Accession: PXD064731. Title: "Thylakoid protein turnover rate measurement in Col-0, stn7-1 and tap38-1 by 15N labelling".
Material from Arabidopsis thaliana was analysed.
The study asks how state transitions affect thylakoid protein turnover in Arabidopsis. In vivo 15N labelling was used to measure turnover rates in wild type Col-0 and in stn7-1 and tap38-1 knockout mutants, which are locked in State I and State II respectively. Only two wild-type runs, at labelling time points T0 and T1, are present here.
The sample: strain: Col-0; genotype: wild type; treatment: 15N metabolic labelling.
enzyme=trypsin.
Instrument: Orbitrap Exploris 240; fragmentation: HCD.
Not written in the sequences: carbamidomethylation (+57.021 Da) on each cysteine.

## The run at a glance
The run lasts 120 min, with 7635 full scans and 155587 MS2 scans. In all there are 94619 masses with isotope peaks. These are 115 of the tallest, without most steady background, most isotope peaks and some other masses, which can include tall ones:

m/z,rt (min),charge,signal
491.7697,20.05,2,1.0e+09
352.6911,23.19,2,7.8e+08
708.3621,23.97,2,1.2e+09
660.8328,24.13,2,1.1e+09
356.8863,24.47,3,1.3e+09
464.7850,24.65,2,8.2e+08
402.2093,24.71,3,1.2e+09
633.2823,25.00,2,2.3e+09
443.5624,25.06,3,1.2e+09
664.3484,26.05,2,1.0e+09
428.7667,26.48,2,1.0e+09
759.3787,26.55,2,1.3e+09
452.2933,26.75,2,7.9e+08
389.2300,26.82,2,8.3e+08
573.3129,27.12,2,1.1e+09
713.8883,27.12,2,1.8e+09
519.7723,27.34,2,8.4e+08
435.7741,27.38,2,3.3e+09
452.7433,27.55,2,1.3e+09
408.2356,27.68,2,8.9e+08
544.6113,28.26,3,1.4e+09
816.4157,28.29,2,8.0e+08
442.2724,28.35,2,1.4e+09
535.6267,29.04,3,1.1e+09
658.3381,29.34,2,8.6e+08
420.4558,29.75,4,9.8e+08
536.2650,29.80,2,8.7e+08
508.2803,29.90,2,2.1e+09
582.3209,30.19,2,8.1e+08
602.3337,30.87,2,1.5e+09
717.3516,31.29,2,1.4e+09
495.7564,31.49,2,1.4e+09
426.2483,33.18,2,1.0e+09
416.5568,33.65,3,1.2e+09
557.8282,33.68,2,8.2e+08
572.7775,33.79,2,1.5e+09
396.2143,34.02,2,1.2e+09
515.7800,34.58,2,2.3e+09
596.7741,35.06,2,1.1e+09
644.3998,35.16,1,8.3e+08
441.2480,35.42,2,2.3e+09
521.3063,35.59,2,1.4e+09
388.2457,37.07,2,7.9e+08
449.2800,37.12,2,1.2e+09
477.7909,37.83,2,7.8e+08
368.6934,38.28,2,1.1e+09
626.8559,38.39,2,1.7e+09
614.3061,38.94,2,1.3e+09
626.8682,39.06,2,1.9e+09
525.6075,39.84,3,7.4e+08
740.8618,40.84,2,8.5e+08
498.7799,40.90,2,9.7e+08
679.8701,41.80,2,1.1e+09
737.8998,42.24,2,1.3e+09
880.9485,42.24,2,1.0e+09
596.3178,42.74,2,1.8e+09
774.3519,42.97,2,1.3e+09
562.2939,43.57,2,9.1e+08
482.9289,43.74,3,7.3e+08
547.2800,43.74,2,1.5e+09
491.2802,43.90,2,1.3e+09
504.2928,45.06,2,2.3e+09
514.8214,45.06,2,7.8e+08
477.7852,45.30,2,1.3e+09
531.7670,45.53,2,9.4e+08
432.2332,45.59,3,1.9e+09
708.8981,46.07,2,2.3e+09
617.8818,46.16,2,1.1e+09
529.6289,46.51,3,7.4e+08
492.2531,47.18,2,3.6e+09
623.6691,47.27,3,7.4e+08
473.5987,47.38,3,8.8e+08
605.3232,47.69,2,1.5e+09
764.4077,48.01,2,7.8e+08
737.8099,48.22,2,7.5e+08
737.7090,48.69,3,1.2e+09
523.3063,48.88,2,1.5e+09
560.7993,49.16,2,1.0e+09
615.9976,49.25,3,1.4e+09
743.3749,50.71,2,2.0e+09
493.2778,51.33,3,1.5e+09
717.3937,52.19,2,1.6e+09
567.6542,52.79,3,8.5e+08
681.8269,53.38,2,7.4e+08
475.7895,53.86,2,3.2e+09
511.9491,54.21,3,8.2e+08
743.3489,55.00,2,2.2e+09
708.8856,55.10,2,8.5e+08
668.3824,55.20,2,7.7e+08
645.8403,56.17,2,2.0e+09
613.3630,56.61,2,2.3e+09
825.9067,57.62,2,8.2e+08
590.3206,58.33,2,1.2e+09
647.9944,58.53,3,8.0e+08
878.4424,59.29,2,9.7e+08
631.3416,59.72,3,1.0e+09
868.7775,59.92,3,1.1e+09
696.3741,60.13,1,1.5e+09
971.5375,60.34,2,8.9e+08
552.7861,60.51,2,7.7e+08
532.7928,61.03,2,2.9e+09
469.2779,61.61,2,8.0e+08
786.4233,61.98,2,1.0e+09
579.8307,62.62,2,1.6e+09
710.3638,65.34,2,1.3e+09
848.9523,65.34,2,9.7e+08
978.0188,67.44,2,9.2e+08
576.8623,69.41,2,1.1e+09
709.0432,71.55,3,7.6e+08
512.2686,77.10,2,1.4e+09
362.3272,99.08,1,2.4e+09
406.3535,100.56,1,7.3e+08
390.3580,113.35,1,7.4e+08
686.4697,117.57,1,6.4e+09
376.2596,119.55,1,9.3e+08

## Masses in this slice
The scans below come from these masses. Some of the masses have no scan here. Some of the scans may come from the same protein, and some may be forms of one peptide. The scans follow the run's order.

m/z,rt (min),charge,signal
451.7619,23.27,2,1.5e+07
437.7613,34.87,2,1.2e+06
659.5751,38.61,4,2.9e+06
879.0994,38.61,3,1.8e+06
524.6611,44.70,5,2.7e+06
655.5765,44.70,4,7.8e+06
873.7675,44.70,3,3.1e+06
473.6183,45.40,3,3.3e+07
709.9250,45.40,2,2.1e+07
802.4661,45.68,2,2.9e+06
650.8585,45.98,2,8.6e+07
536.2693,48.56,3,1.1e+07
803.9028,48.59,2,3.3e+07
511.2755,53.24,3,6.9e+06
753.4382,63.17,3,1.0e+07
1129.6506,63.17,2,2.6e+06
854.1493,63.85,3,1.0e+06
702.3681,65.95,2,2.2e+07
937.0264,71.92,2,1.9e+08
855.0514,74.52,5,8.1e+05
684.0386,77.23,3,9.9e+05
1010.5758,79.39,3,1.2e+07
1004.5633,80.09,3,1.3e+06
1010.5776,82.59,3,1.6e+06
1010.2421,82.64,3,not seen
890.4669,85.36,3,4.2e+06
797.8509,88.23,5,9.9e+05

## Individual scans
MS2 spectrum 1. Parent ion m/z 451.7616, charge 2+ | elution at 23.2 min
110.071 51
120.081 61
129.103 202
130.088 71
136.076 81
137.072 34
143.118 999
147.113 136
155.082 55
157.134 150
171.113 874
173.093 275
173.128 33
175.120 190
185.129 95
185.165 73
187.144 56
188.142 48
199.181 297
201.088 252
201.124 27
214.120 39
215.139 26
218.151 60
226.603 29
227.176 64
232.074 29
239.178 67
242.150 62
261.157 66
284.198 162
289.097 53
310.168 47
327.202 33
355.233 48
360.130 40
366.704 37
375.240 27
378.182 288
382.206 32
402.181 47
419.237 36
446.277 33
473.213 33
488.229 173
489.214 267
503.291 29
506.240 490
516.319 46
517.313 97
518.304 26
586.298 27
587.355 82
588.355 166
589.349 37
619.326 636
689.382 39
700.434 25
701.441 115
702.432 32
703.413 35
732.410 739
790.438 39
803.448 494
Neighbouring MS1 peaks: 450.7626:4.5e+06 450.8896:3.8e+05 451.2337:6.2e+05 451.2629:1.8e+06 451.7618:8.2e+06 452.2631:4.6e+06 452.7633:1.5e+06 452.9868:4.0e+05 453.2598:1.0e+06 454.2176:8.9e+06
ID: VALIQCAK, almost certain, 99%
Labelled peaks: 129.103 -> y1-H2O; 130.088 -> y1-NH3; 143.118 -> a2; 147.113 -> y1; 157.134 -> internal AL-CO; 171.113 -> b2; 185.129 -> internal AL; 199.181 -> internal LI-CO; 201.124 -> y2-NH3; 218.151 -> y2; 227.176 -> internal LI; 232.074 -> internal CA; 242.150 -> internal IQ; 284.198 -> b3; 289.097 -> internal QC; 310.168 -> y5^2+; 355.233 -> internal LIQ; 366.704 -> y6^2+; 378.182 -> y3; 402.181 -> internal IQC; 488.229 -> y4-H2O; 489.214 -> y4-NH3; 506.240 -> y4; 619.326 -> y5; 732.410 -> y6; 803.448 -> y7

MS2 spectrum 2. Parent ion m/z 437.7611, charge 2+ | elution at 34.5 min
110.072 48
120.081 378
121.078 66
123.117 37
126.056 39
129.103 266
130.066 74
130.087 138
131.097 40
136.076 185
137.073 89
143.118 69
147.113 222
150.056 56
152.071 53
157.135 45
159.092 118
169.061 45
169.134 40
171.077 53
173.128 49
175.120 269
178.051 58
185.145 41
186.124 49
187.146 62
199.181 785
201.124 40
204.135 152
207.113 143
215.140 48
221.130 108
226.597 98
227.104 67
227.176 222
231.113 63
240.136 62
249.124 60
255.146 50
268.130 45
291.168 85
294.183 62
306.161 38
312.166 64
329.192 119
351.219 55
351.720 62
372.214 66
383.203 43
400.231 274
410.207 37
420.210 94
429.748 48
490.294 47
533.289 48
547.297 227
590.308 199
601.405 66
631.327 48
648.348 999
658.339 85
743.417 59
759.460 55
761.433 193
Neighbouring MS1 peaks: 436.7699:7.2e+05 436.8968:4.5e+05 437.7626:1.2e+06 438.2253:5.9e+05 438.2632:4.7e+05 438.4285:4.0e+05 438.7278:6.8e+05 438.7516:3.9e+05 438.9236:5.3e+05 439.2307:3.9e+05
ID: LLTFAGPR, almost certain, 99%
Labelled peaks: 120.081 -> immonium F; 175.120 -> y1; 187.146 -> internal LT-CO; 199.181 -> a2; 215.140 -> internal LT; 221.130 -> internal TF-CO; 227.176 -> b2; 231.113 -> internal TF-H2O; 249.124 -> internal TF; 255.146 -> y2-NH3; 312.166 -> y3-NH3; 329.192 -> y3; 372.214 -> y7-H2O^2+; 383.203 -> y4-NH3; 400.231 -> y4; 547.297 -> y5; 631.327 -> y6-NH3; 648.348 -> y6; 743.417 -> y7-H2O; 761.433 -> y7

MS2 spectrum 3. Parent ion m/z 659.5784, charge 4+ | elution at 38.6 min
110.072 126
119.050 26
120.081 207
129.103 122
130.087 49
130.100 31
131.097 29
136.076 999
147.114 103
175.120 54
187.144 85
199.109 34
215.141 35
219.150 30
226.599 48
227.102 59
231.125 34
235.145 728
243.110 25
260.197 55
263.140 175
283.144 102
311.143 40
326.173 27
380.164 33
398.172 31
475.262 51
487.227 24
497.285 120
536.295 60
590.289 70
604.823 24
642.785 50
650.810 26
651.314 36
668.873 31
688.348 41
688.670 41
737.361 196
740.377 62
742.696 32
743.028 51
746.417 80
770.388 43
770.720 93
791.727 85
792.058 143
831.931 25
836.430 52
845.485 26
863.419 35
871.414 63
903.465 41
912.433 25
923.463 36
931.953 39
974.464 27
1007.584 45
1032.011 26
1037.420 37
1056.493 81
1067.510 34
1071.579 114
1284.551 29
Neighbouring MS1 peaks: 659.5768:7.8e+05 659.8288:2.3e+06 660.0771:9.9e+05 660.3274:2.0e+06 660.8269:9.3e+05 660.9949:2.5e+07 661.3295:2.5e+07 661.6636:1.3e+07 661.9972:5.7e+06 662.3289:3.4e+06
ID: YVFYSIHNCDKHPEVPLM(ox)EIK, almost certain, 99%
Labelled peaks: 110.072 -> immonium H; 120.081 -> immonium F; 129.103 -> y1-H2O; 130.087 -> y1-NH3; 136.076 -> immonium Y; 147.114 -> y1; 199.109 -> internal PE-CO; 227.102 -> internal PE; 235.145 -> a2; 260.197 -> y2; 263.140 -> b2; 283.144 -> internal FY-CO; 311.143 -> internal FY; 326.173 -> internal PEV; 380.164 -> internal FYS-H2O; 398.172 -> internal FYS; 487.227 -> internal PLM(ox)E; 536.295 -> y9^2+; 604.823 -> y10^2+; 668.873 -> y11^2+; 688.348 -> y17^3+; 742.696 -> y18^3+; 743.028 -> y18^3+ isotope; 746.417 -> y6; 791.727 -> y19^3+; 792.058 -> y19^3+ isotope; 845.485 -> y7; 863.419 -> y14^2+; 931.953 -> y15^2+; 1007.584 -> y9-CH4SO; 1032.011 -> y17^2+; 1071.579 -> y9

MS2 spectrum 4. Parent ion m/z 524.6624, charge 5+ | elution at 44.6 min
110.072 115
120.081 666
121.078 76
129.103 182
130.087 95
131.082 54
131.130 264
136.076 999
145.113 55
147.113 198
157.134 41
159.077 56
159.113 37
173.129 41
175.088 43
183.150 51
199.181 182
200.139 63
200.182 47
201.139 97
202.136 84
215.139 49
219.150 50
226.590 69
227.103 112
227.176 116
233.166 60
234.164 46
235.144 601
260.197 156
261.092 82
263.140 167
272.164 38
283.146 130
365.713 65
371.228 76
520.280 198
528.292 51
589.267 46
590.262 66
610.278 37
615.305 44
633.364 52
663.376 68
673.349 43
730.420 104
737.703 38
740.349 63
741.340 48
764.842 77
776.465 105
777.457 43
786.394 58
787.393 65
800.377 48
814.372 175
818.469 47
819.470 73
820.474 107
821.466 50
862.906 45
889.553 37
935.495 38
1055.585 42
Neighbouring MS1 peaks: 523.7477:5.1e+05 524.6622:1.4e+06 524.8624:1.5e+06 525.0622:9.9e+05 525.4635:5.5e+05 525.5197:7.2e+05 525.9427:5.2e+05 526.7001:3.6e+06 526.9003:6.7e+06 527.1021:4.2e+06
Against scan 3, this peptide measures about 16.01 Da lighter. Shared peaks include scan 3's b2, y1 and y2. Moved by the same mass, divided by the ion's charge: that scan's y6 to 730.420, y9 to 1055.585, y9^2+ to 528.292, y19^3+ to 786.394.
ID: YVFYSIHNCDKHPEVPLMEIK, highly likely, 90%
Labelled peaks: 110.072 -> immonium H; 120.081 -> immonium F; 129.103 -> y1-H2O; 130.087 -> y1-NH3; 136.076 -> immonium Y; 147.113 -> y1; 227.103 -> internal PE; 235.144 -> a2; 260.197 -> y2; 261.092 -> internal ME; 263.140 -> b2; 365.713 -> y6^2+; 371.228 -> y3-H2O; 520.280 -> y4; 528.292 -> y9^2+; 633.364 -> y5; 730.420 -> y6; 786.394 -> y19^3+; 1055.585 -> y9

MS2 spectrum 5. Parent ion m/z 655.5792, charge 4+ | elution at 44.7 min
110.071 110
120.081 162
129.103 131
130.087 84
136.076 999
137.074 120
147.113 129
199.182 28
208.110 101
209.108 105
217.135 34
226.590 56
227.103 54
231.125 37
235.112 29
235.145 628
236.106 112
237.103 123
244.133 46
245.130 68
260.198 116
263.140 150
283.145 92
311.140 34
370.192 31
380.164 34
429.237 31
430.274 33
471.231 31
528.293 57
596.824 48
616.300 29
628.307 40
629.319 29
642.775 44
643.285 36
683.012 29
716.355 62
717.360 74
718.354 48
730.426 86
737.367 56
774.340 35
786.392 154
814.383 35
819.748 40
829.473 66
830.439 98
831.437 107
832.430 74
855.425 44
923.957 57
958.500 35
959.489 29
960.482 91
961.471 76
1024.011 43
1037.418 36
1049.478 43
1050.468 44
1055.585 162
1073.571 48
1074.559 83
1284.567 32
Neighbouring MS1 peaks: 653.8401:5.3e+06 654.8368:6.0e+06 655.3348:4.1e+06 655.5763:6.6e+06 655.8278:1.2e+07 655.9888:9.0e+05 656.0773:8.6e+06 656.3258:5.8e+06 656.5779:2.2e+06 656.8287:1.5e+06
The same neutral mass as scan 4, in a different charge state and at about the same time. Recurring here: that scan's b2, y1, y2, y6, y9, y9^2+ and y19^3+.
ID: YVFYSIHNCDKHPEVPLMEIK, almost certain, 99%
Labelled peaks: 110.071 -> immonium H; 120.081 -> immonium F; 129.103 -> y1-H2O; 130.087 -> y1-NH3; 136.076 -> immonium Y; 147.113 -> y1; 227.103 -> internal PE; 235.145 -> a2; 245.130 -> b2-H2O; 260.198 -> y2; 263.140 -> b2; 283.145 -> internal FY-CO; 311.140 -> internal FY; 471.231 -> internal PLME; 528.293 -> y9^2+; 596.824 -> y10^2+; 616.300 -> y15^3+; 683.012 -> y17^3+; 730.426 -> y6; 737.367 -> y18^3+; 774.340 -> b12-NH3^2+; 786.392 -> y19^3+; 855.425 -> y14^2+; 923.957 -> y15^2+; 1024.011 -> y17^2+; 1055.585 -> y9

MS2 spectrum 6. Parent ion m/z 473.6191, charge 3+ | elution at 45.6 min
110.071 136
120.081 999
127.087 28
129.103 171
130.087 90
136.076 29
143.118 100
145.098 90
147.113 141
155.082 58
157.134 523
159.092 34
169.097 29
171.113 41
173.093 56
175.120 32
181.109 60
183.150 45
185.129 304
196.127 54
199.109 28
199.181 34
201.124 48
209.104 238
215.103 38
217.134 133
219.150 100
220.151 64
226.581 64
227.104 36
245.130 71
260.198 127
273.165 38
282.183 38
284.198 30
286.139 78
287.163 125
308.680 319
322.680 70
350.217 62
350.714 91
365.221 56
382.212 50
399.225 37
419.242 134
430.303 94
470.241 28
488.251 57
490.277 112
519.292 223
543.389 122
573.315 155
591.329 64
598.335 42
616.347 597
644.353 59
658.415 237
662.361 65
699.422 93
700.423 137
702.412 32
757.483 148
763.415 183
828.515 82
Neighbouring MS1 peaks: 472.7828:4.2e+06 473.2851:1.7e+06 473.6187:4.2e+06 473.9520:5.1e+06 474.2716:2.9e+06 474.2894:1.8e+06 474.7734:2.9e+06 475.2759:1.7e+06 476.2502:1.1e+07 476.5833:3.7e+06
ID: HAPIATAVDIGILK, almost certain, 99%
Labelled peaks: 110.071 -> immonium H; 129.103 -> y1-H2O; 130.087 -> y1-NH3; 147.113 -> y1; 181.109 -> a2; 209.104 -> b2; 260.198 -> y2; 282.183 -> internal API; 284.198 -> internal IGI; 286.139 -> internal AVD; 287.163 -> b6-H2O^2+; 322.680 -> b7-H2O^2+; 399.225 -> internal AVDI; 419.242 -> b4; 430.303 -> y4; 490.277 -> b5; 543.389 -> y5; 573.315 -> b6-H2O; 591.329 -> b6; 644.353 -> b7-H2O; 658.415 -> y6; 662.361 -> b7; 757.483 -> y7; 828.515 -> y8

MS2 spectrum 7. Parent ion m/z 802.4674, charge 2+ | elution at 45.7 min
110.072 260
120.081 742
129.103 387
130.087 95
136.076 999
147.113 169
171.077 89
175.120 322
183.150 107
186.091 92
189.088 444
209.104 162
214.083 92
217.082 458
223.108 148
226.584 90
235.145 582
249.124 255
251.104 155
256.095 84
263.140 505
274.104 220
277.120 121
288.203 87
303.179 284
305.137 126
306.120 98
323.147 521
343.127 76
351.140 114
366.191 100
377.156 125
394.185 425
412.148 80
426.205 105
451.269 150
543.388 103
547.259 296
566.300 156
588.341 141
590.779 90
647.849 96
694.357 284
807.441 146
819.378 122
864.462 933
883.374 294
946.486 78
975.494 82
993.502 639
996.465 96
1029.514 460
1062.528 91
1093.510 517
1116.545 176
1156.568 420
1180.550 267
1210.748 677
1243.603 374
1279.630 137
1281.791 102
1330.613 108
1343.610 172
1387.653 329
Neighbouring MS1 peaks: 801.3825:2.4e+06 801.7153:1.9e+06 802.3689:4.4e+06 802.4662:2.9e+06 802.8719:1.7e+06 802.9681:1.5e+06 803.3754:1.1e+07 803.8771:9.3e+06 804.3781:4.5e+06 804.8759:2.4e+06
Relative to scan 6, this peptide measures about 185.08 Da heavier. Recurring here: scan 6's y1 and y5. Moved by the same mass: scan 6's b2 to 394.185 (b4 here).
ID: ANHAPIATAVDIGILK, more likely than not, 80%
Labelled peaks: 110.072 -> immonium H; 129.103 -> y1-H2O; 130.087 -> y1-NH3; 147.113 -> y1; 186.091 -> b2; 305.137 -> b3-H2O; 306.120 -> b3-NH3; 323.147 -> b3; 366.191 -> a4; 377.156 -> b4-NH3; 394.185 -> b4; 543.388 -> y5; 1210.748 -> y12; 1281.791 -> y13

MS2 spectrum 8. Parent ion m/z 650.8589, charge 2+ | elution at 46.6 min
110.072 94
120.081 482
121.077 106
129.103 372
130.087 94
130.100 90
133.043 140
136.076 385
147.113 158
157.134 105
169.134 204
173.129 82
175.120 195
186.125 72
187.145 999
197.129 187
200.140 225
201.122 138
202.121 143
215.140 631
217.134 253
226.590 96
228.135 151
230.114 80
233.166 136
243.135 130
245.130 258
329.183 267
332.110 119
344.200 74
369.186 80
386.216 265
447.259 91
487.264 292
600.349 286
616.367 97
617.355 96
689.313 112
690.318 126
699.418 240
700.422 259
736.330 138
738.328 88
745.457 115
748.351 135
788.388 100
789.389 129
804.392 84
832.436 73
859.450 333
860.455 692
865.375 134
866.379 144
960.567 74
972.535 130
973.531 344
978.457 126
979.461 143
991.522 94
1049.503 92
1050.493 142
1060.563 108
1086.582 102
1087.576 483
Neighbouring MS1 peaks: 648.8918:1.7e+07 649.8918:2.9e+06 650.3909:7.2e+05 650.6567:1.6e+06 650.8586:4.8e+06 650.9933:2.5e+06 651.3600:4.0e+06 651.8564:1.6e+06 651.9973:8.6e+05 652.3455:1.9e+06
ID: TLNLCVLTPNR, almost certain, 99%
Labelled peaks: 133.043 -> immonium C(cam); 175.120 -> y1; 187.145 -> a2; 197.129 -> b2-H2O; 215.140 -> b2; 329.183 -> b3; 369.186 -> y3-NH3; 386.216 -> y3; 487.264 -> y4; 600.349 -> y5; 699.418 -> y6; 859.450 -> y7; 972.535 -> y8; 1086.582 -> y9
Probably co-isolated: VPFISEDIALECEGKDK, charge 3, m/z 650.66; its peaks: 147.113 -> y1; 344.200 -> b3; 447.259 -> y4; 736.330 -> y6; 788.388 -> b7; 865.375 -> y7; 978.457 -> y8; 1049.503 -> y9

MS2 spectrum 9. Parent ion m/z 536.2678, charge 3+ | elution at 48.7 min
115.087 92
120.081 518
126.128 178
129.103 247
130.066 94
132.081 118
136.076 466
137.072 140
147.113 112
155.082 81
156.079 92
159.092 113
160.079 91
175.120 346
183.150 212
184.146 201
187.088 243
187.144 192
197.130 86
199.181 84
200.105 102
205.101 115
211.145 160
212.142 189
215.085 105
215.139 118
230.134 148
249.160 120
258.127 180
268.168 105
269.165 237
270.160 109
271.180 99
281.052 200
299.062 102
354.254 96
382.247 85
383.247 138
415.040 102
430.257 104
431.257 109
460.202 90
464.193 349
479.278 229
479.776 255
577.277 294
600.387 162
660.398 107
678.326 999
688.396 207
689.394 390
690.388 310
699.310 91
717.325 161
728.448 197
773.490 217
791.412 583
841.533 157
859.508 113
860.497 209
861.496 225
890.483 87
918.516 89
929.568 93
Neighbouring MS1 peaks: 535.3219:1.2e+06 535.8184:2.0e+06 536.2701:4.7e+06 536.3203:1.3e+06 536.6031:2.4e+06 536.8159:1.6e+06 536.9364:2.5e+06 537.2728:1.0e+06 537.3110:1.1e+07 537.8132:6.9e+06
ID: AWTTQEVITLCER, almost certain, 99%
Labelled peaks: 159.092 -> immonium W; 175.120 -> y1; 230.134 -> a2; 258.127 -> b2; 464.193 -> y3; 577.277 -> y4; 678.326 -> y5; 699.310 -> b6-H2O; 717.325 -> b6; 791.412 -> y6; 890.483 -> y7

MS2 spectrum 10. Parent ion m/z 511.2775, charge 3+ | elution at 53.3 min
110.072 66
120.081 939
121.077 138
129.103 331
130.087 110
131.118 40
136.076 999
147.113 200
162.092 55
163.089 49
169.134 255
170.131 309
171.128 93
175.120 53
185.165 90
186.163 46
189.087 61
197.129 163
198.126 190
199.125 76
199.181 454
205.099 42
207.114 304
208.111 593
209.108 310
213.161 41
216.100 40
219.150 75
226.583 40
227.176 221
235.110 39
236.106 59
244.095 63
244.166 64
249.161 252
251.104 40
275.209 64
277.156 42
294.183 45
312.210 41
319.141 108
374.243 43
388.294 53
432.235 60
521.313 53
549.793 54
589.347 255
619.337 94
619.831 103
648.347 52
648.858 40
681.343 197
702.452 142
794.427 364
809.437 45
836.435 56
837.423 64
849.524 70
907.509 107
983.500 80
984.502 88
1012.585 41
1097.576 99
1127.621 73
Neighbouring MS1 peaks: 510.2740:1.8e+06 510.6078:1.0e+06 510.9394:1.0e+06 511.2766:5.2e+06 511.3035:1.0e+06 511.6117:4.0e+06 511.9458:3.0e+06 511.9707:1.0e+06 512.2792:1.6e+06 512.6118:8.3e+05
ID: YLQDYFSNILKK, almost certain, 99%
Labelled peaks: 120.081 -> immonium F; 129.103 -> y1-H2O; 130.087 -> y1-NH3; 136.076 -> immonium Y; 147.113 -> y1; 249.161 -> a2; 275.209 -> y2; 277.156 -> b2; 388.294 -> y3; 619.337 -> y10-H2O^2+; 619.831 -> y10-NH3^2+; 702.452 -> y6; 849.524 -> y7; 1012.585 -> y8; 1127.621 -> y9
Probably co-isolated: ILICFNLK, charge 2, m/z 510.80; its peaks: 227.176 -> b2; 374.243 -> y3; 521.313 -> y4; 681.343 -> y5; 794.427 -> y6; 907.509 -> y7

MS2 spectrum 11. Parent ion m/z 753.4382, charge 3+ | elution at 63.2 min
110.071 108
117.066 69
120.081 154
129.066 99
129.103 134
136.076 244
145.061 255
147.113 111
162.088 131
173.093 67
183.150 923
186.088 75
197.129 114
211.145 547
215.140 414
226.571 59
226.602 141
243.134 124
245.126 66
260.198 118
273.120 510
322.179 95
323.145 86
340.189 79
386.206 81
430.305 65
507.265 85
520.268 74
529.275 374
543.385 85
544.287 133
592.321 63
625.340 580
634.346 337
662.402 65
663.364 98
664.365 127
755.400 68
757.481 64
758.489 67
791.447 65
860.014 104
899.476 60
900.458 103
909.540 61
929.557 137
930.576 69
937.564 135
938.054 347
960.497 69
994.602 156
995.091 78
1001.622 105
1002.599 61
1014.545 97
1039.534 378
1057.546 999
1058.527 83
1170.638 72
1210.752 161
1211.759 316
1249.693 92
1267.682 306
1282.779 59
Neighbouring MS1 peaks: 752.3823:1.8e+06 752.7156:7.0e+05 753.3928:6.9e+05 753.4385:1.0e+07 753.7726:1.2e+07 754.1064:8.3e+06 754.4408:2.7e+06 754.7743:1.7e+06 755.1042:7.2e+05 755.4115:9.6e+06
Relative to scan 6, the neutral mass is about 839.46 Da heavier. The peaks in common include scan 6's y1, y2, y4, y5 and y7.
ID: SGQIGVLANHAPIATAVDIGILK, highly likely, 90%
Labelled peaks: 110.071 -> immonium H; 117.066 -> a2; 129.103 -> y1-H2O; 145.061 -> b2; 147.113 -> y1; 245.126 -> a3; 260.198 -> y2; 273.120 -> b3; 386.206 -> b4; 430.305 -> y4; 543.385 -> y5; 757.481 -> y7; 929.557 -> y9; 960.497 -> b10-NH3; 1210.752 -> y12

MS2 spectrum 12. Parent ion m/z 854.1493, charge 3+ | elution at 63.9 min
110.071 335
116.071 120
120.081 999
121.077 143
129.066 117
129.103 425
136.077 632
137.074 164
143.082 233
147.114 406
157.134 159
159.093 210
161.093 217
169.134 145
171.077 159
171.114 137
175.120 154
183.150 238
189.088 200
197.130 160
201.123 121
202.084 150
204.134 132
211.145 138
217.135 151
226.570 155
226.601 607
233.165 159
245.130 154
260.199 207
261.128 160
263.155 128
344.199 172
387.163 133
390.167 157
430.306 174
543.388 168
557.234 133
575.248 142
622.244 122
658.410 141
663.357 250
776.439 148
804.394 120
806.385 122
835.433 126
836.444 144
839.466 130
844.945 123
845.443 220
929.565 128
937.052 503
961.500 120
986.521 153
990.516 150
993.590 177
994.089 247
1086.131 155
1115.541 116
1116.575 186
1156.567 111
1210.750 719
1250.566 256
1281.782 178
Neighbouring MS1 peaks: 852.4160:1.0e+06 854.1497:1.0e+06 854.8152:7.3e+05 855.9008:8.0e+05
Relative to scan 11, this peptide measures about 302.13 Da heavier. The peaks in common include scan 11's y1, y2, y4, y5, y9 and y12. Shifted by that mass: that scan's b3 to 575.248 (b6 here).
ID: STNSGQIGVLANHAPIATAVDIGILK, highly likely, 90%
Labelled peaks: 110.071 -> immonium H; 129.103 -> y1-H2O; 147.114 -> y1; 161.093 -> a2; 171.077 -> b2-H2O; 189.088 -> b2; 260.199 -> y2; 387.163 -> internal NSGQ; 390.167 -> b4; 430.306 -> y4; 543.388 -> y5; 557.234 -> b6-H2O; 575.248 -> b6; 658.410 -> y6; 929.565 -> y9; 937.052 -> y19^2+; 993.590 -> y20^2+; 994.089 -> y20^2+ isotope; 1086.131 -> y22^2+; 1210.750 -> y12; 1281.782 -> y13

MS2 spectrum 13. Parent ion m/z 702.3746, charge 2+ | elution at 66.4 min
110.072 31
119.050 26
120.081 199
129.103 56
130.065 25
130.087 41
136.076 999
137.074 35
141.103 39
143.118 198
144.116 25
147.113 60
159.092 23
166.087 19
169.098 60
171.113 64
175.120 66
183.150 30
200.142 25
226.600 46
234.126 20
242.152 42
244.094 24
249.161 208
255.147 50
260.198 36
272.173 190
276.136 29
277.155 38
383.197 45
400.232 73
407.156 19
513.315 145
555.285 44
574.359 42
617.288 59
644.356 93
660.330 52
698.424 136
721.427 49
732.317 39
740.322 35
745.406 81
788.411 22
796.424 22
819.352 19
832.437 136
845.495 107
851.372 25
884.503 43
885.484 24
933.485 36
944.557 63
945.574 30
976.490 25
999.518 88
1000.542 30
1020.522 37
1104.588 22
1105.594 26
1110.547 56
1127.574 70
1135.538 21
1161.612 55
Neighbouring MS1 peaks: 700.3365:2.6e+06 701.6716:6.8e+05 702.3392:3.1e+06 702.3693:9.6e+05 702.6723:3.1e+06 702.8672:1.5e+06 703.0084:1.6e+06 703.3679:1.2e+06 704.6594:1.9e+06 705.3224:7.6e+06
ID: YLQDYFSNILK, highly likely, 90%
Labelled peaks: 120.081 -> immonium F; 129.103 -> y1-H2O; 130.087 -> y1-NH3; 136.076 -> immonium Y; 147.113 -> y1; 242.152 -> internal LQ; 244.094 -> internal QD; 249.161 -> a2; 260.198 -> y2; 277.155 -> b2; 407.156 -> internal QDY; 555.285 -> y9-H2O^2+; 574.359 -> y5; 721.427 -> y6; 999.518 -> y8; 1110.547 -> y9-NH3; 1127.574 -> y9

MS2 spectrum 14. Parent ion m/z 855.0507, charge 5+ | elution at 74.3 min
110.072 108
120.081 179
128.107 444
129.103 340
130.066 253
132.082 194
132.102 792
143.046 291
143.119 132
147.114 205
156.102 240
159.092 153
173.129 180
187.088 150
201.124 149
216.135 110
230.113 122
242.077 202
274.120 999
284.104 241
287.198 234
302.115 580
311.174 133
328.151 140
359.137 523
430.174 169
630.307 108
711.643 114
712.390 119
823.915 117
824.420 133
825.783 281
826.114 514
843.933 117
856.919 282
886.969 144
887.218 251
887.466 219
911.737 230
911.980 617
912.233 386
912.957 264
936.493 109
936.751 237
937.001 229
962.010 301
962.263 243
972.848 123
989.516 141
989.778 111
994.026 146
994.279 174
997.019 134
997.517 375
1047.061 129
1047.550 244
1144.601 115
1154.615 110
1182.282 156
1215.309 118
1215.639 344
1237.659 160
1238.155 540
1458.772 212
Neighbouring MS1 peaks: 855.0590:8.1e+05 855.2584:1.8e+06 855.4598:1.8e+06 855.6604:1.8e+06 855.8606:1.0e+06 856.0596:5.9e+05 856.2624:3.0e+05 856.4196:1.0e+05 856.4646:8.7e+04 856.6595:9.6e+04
ID: DWGATVVNADLSKPETIPATLVGIHTVIDCATGRPEEPIK, about even, 60%
Labelled peaks: 110.072 -> immonium H; 129.103 -> y1-H2O; 147.114 -> y1; 159.092 -> immonium W; 230.113 -> internal GAT; 274.120 -> a2; 284.104 -> b2-H2O; 302.115 -> b2; 328.151 -> internal PET; 359.137 -> b3; 430.174 -> b4; 712.390 -> y6; 997.019 -> y18^2+; 1237.659 -> y23^2+

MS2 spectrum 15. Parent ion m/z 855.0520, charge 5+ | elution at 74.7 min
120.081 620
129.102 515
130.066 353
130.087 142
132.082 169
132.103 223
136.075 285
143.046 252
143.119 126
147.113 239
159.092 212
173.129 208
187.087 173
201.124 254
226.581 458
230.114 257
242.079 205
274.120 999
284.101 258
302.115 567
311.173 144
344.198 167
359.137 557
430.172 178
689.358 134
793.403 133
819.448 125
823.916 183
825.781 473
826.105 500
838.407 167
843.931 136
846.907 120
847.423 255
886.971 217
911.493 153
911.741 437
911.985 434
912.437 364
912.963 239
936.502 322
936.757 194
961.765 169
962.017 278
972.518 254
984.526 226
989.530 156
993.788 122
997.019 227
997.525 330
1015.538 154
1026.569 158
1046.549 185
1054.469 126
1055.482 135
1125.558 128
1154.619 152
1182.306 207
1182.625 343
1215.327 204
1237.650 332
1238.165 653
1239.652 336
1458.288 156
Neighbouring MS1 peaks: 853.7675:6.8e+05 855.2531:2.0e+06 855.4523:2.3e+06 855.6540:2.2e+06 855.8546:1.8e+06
ID: DWGATVVNADLSKPETIPATLVGIHTVIDCATGRPEEPIK, about even, 60%
Labelled peaks: 129.102 -> y1-H2O; 130.087 -> y1-NH3; 147.113 -> y1; 159.092 -> immonium W; 230.114 -> internal GAT; 274.120 -> a2; 284.101 -> b2-H2O; 302.115 -> b2; 359.137 -> b3; 430.172 -> b4; 997.019 -> y18^2+; 997.525 -> y18^2+ isotope; 1026.569 -> y9; 1046.549 -> y19^2+; 1237.650 -> y23^2+

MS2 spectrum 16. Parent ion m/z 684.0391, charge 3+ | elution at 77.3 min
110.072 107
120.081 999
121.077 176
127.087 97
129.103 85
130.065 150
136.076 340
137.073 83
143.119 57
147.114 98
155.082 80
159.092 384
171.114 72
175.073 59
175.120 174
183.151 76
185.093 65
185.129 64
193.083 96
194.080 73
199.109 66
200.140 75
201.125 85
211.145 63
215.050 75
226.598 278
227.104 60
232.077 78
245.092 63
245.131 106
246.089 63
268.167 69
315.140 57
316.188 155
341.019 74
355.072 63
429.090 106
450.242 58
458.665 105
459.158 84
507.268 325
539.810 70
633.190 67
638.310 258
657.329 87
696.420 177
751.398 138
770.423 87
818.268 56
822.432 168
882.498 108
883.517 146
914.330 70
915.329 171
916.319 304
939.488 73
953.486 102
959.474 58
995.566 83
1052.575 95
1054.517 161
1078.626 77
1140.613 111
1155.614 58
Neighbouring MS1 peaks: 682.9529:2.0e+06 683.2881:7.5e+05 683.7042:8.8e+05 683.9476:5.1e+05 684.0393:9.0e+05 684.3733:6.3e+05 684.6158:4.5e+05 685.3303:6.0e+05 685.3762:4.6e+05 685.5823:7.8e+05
ID: IRLANQWLTMALMGGFAR isolated at M+1, almost certain, 99%
Labelled peaks: 120.081 -> immonium F; 127.087 -> b2-NH3^2+; 159.092 -> immonium W; 175.120 -> y1; 185.129 -> internal LA; 245.131 -> internal LM; 450.242 -> y4; 507.268 -> y5; 539.810 -> b9-H2O^2+; 638.310 -> y6; 696.420 -> b6; 751.398 -> y7; 822.432 -> y8; 882.498 -> b7; 953.486 -> y9; 995.566 -> b8; 1054.517 -> y10; 1078.626 -> b9-H2O

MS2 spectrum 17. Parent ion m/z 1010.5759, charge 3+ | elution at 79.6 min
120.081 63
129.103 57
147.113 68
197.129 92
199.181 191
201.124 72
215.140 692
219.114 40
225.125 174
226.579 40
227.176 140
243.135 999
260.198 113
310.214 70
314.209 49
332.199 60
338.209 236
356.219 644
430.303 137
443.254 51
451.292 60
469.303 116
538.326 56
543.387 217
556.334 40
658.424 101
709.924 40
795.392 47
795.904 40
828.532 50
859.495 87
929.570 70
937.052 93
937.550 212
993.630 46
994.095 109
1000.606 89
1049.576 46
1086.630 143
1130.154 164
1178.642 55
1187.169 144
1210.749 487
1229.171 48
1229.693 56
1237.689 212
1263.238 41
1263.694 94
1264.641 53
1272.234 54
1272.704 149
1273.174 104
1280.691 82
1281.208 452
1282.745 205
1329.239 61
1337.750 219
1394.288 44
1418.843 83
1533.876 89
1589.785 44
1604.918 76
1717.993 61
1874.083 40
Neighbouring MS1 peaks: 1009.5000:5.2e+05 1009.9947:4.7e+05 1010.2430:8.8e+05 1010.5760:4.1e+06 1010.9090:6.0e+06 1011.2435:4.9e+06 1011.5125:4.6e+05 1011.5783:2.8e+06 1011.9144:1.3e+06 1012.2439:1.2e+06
Relative to scan 12, the neutral mass is about 469.28 Da heavier. Shared peaks include scan 12's y1, y2, y4, y5, y6, y9 and y12.
ID: EIILSTNSGQIGVLAN(deam)HAPIATAVDIGILK, almost certain, 98%
Labelled peaks: 129.103 -> y1-H2O; 147.113 -> y1; 199.181 -> internal II-CO; 201.124 -> internal LS; 215.140 -> a2; 225.125 -> b2-H2O; 227.176 -> internal II; 243.135 -> b2; 260.198 -> y2; 314.209 -> internal ILS; 338.209 -> b3-H2O; 356.219 -> b3; 430.303 -> y4; 451.292 -> b4-H2O; 469.303 -> b4; 538.326 -> b5-H2O; 543.387 -> y5; 556.334 -> b5; 658.424 -> y6; 709.924 -> y14^2+; 828.532 -> y8; 859.495 -> y17^2+; 929.570 -> y9; 937.550 -> y19^2+; 994.095 -> y20^2+; 1000.606 -> y10; 1086.630 -> y22^2+; 1130.154 -> y23^2+; 1178.642 -> y24-NH3^2+; 1187.169 -> y24^2+; 1210.749 -> y12; 1229.171 -> y25-NH3^2+; 1237.689 -> y25^2+; 1272.704 -> y26-NH3^2+; 1281.208 -> y26^2+; 1329.239 -> y27-NH3^2+; 1337.750 -> y27^2+; 1394.288 -> y28^2+; 1418.843 -> y14; 1533.876 -> y15; 1604.918 -> y16; 1717.993 -> y17; 1874.083 -> y19

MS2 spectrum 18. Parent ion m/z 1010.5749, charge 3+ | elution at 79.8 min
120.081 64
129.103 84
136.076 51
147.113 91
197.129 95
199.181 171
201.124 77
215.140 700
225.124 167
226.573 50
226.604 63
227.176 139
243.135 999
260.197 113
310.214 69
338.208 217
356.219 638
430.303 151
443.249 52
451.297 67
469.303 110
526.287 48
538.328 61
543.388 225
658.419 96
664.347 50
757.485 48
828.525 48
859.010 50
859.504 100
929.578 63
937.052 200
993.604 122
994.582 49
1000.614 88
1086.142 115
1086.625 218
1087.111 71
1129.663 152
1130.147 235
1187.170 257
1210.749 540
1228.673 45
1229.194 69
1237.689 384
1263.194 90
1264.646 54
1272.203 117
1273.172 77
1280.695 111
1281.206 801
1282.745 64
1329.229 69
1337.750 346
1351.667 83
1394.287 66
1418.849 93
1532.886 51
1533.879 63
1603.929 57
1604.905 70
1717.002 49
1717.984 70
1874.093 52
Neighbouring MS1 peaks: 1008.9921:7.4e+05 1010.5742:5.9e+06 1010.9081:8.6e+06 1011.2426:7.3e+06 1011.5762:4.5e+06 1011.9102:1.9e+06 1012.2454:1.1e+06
Same precursor as scan 17 and at about the same time. A modification may sit on another residue here, which would move the fragments between the two sites. The peaks in common include scan 17's y14, y22^2+, y23^2+, y24^2+, y25^2+, y26^2+, y27^2+ and y28^2+.
ID: EIILSTNSGQ(deam)IGVLANHAPIATAVDIGILK, more likely than not, 75% / EIILSTN(deam)SGQIGVLANHAPIATAVDIGILK, less likely, 20%
Labelled peaks, assuming the first: 129.103 -> y1-H2O; 147.113 -> y1; 199.181 -> internal II-CO; 201.124 -> internal LS; 215.140 -> a2; 225.124 -> b2-H2O; 227.176 -> internal II; 243.135 -> b2; 260.197 -> y2; 338.208 -> b3-H2O; 356.219 -> b3; 430.303 -> y4; 451.297 -> b4-H2O; 469.303 -> b4; 538.328 -> b5-H2O; 543.388 -> y5; 658.419 -> y6; 757.485 -> y7; 828.525 -> y8; 859.010 -> y17^2+; 859.504 -> y17^2+ isotope; 929.578 -> y9; 937.052 -> y19^2+; 993.604 -> y20^2+; 1000.614 -> y10; 1086.625 -> y22^2+; 1130.147 -> y23^2+; 1187.170 -> y24^2+; 1210.749 -> y12; 1228.673 -> y25-H2O^2+; 1229.194 -> y25-NH3^2+; 1237.689 -> y25^2+; 1272.203 -> y26-H2O^2+; 1281.206 -> y26^2+; 1329.229 -> b27^2+; 1337.750 -> y27^2+; 1394.287 -> y28^2+; 1418.849 -> y14; 1532.886 -> y15; 1533.879 -> y15 isotope; 1603.929 -> y16; 1717.002 -> y17

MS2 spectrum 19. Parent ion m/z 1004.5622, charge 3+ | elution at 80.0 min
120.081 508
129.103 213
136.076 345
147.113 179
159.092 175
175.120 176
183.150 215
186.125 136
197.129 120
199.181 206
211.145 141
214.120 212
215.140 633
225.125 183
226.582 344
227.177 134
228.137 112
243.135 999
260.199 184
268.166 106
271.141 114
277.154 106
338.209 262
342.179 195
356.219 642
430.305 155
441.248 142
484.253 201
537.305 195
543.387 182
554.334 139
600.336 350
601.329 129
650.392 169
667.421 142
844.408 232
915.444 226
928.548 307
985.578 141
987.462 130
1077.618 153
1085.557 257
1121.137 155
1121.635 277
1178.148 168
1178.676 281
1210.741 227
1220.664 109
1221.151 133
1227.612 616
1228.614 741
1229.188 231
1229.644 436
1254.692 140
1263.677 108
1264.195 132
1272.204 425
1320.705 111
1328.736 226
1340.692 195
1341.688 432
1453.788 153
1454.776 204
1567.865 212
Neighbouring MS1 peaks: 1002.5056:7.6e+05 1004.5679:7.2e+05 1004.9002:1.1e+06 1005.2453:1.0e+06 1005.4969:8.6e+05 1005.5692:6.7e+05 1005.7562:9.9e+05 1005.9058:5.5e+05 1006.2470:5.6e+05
ID: EIILSTNSGQIGVLAN(-nh3)HAPIATAVDIGILK, less likely, 35%
Labelled peaks: 129.103 -> y1-H2O; 147.113 -> y1; 215.140 -> a2; 225.125 -> b2-H2O; 243.135 -> b2; 260.199 -> y2; 338.209 -> b3-H2O; 356.219 -> b3; 430.305 -> y4; 543.387 -> y5; 928.548 -> y19^2+; 1077.618 -> y22^2+; 1121.137 -> y23^2+; 1121.635 -> y23^2+ isotope; 1178.148 -> y24^2+; 1210.741 -> y12; 1263.677 -> y26-NH3^2+; 1272.204 -> y26^2+; 1328.736 -> y27^2+

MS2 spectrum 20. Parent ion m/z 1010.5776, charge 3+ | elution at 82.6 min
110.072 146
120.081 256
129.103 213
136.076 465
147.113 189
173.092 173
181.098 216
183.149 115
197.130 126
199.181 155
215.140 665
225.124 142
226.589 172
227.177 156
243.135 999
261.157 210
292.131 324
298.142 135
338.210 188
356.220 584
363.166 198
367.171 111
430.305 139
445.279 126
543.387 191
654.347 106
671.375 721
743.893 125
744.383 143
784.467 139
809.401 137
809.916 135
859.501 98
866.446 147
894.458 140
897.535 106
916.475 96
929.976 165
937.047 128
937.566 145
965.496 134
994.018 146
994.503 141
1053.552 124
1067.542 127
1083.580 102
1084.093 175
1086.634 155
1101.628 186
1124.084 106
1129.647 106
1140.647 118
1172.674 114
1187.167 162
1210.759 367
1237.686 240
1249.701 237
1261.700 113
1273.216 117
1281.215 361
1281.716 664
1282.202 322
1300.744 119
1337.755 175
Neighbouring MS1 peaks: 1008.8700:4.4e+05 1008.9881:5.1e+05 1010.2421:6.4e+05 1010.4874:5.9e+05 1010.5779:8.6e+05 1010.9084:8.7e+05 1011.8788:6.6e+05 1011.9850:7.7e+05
ID: EIILSTN(deam)SGQIGVLANHAPIATAVDIGILK, about even, 45% / EIILSTNSGQIGVLAN(deam)HAPIATAVDIGILK, less likely, 30% / EIILSTNSGQ(deam)IGVLANHAPIATAVDIGILK, less likely, 10%
Labelled peaks, assuming the first: 110.072 -> immonium H; 129.103 -> y1-H2O; 147.113 -> y1; 215.140 -> a2; 225.124 -> b2-H2O; 243.135 -> b2; 338.210 -> b3-H2O; 356.220 -> b3; 430.305 -> y4; 543.387 -> y5; 866.446 -> b17-NH3^2+; 916.475 -> b9; 937.047 -> y19^2+; 1129.647 -> y23^2+; 1187.167 -> y24^2+; 1210.759 -> y12; 1237.686 -> y25^2+; 1281.215 -> y26^2+; 1281.716 -> y26^2+ isotope; 1337.755 -> y27^2+

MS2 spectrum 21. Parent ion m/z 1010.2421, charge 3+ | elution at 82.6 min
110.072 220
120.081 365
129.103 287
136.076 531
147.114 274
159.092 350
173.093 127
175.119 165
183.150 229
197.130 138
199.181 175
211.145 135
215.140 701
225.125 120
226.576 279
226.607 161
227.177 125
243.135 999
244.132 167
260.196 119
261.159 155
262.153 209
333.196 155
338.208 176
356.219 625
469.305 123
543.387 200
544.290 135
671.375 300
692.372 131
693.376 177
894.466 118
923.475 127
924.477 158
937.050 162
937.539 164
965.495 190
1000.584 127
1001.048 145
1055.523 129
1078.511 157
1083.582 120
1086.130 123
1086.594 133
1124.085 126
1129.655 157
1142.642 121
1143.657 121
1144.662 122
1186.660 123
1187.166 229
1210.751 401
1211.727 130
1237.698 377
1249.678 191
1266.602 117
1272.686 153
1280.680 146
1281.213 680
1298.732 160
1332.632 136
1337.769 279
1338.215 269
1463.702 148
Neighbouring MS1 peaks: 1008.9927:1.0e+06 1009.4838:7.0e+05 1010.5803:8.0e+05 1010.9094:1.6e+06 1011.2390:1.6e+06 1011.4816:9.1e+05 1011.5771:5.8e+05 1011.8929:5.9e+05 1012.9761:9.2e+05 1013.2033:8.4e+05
Relative to scan 17, the neutral mass is about 1.00 Da lighter. The peaks in common include that scan's b2, b3, b4, y1, y2, y5 and y12. Moved by the same mass, divided by the ion's charge: that scan's y19^2+ to 937.050, y22^2+ to 1086.130, y23^2+ to 1129.655, y24^2+ to 1186.660.
ID: EIILSTNSGQIGVLANHAPIATAVDIGILK, highly likely, 90%
Labelled peaks: 110.072 -> immonium H; 129.103 -> y1-H2O; 147.114 -> y1; 215.140 -> a2; 225.125 -> b2-H2O; 243.135 -> b2; 244.132 -> internal ATA; 260.196 -> y2; 338.208 -> b3-H2O; 356.219 -> b3; 469.305 -> b4; 543.387 -> y5; 937.050 -> y19^2+; 1086.130 -> y22^2+; 1129.655 -> y23^2+; 1186.660 -> y24^2+; 1187.166 -> y24^2+ isotope; 1210.751 -> y12

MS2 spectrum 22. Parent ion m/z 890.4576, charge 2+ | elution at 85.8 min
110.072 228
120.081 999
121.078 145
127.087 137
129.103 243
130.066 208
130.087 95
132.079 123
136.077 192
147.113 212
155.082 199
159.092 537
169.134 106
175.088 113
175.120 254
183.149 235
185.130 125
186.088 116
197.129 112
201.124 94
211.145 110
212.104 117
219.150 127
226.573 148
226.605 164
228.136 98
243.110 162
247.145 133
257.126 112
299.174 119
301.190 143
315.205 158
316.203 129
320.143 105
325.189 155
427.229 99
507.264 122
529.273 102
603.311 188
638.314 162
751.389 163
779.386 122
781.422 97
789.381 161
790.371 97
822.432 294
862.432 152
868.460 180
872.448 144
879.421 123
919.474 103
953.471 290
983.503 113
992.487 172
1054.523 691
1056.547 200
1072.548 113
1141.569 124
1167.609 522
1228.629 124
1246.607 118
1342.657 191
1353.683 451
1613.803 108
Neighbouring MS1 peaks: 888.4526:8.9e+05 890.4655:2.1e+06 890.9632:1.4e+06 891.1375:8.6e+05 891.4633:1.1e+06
ID: LANQWLTMALMGGFAR, almost certain, 99%
Labelled peaks: 120.081 -> immonium F; 159.092 -> immonium W; 175.120 -> y1; 185.130 -> b2; 186.088 -> internal AN; 243.110 -> internal NQ; 299.174 -> b3; 427.229 -> b4; 507.264 -> y5; 638.314 -> y6; 751.389 -> y7; 789.381 -> y14-H2O^2+; 822.432 -> y8; 953.471 -> y9; 1054.523 -> y10; 1167.609 -> y11; 1353.683 -> y12

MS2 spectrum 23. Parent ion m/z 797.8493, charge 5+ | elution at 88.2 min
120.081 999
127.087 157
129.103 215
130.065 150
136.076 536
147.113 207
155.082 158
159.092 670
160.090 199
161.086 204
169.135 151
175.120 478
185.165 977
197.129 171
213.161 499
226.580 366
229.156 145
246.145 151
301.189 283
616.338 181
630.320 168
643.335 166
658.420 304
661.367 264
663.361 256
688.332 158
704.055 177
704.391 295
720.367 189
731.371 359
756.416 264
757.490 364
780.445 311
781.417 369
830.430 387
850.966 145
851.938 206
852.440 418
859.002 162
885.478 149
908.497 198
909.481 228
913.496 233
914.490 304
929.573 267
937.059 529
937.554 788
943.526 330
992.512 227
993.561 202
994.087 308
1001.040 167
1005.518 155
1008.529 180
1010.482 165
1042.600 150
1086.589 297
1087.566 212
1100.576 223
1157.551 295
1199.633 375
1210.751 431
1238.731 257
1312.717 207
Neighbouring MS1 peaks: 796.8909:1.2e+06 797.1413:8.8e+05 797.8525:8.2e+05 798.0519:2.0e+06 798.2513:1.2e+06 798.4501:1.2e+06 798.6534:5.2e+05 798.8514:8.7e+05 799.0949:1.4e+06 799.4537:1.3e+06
Against scan 21, this peptide measures about 956.51 Da heavier. The peaks in common include that scan's y1, y12 and y19^2+. Shifted by that mass: that scan's b2 to 1199.633 (b10 here), b3 to 1312.717 (b11 here).
ID: IVWDSEVKEIILSTNSGQIGVLANHAPIATAVDIGILK, highly likely, 90%
Labelled peaks: 129.103 -> y1-H2O; 147.113 -> y1; 159.092 -> immonium W; 185.165 -> a2; 213.161 -> b2; 658.420 -> y6; 704.391 -> b12-H2O^2+; 757.490 -> y7; 859.002 -> y17^2+; 929.573 -> y9; 937.059 -> y19^2+; 937.554 -> y19^2+ isotope; 1199.633 -> b10; 1210.751 -> y12; 1312.717 -> b11

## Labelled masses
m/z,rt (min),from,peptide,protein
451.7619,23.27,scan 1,VALIQCAK,HCF244
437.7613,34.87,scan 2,LLTFAGPR,HCF244
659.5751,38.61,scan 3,YVFYSIHNCDKHPEVPLM(ox)EIK,HCF244
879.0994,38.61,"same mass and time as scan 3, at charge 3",YVFYSIHNCDKHPEVPLM(ox)EIK,HCF244
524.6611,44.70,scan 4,YVFYSIHNCDKHPEVPLMEIK,HCF244
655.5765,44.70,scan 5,YVFYSIHNCDKHPEVPLMEIK,HCF244
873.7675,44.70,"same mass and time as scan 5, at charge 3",YVFYSIHNCDKHPEVPLMEIK,HCF244
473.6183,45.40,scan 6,HAPIATAVDIGILK,atpE
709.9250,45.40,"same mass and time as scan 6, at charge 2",HAPIATAVDIGILK,atpE
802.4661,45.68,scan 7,ANHAPIATAVDIGILK (uncertain),"atpE, if the peptide is right"
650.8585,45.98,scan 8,TLNLCVLTPNR,atpE
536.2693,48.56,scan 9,AWTTQEVITLCER,HCF244
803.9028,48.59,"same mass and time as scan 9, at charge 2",AWTTQEVITLCER,HCF244
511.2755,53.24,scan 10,YLQDYFSNILKK,HCF244
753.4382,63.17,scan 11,SGQIGVLANHAPIATAVDIGILK,atpE
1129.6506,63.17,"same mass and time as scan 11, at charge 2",SGQIGVLANHAPIATAVDIGILK,atpE
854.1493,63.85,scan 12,STNSGQIGVLANHAPIATAVDIGILK,atpE
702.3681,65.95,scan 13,YLQDYFSNILK,HCF244
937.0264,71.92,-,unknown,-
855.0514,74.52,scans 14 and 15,DWGATVVNADLSKPETIPATLVGIHTVIDCATGRPEEPIK (uncertain),"HCF244, if the peptide is right"
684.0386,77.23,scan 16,IRLANQWLTMALMGGFAR isolated at M+1,atpE
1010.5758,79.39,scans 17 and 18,EIILSTNSGQIGVLAN(deam)HAPIATAVDIGILK,atpE
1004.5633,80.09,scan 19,EIILSTNSGQIGVLAN(-nh3)HAPIATAVDIGILK (only a guess),"atpE, if the peptide is right"
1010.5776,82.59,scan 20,EIILSTN(deam)SGQIGVLANHAPIATAVDIGILK (site uncertain),atpE
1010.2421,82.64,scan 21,EIILSTNSGQIGVLANHAPIATAVDIGILK,atpE
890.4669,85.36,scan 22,LANQWLTMALMGGFAR,atpE
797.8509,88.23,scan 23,IVWDSEVKEIILSTNSGQIGVLANHAPIATAVDIGILK,atpE

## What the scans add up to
- Scans 1, 2, 3, 4, 5, 9, 10 and 13: 6 peptides of Protein HIGH CHLOROPHYLL FLUORESCENCE PHENOTYPE 244, chloroplastic (HCF244, O65502). These scans cover residues 169-176, 183-203, 277-297 and 369-380 of its 395 residues. Scans 14 and 15 may belong here too.
- Scans 6, 8, 11, 12, 16, 17, 18, 20, 21, 22 and 23: 8 peptides of ATP synthase epsilon chain, chloroplastic (atpE, P09468). These scans cover residues 2-68 of its 132 residues. Scans 7 and 19 may belong here too.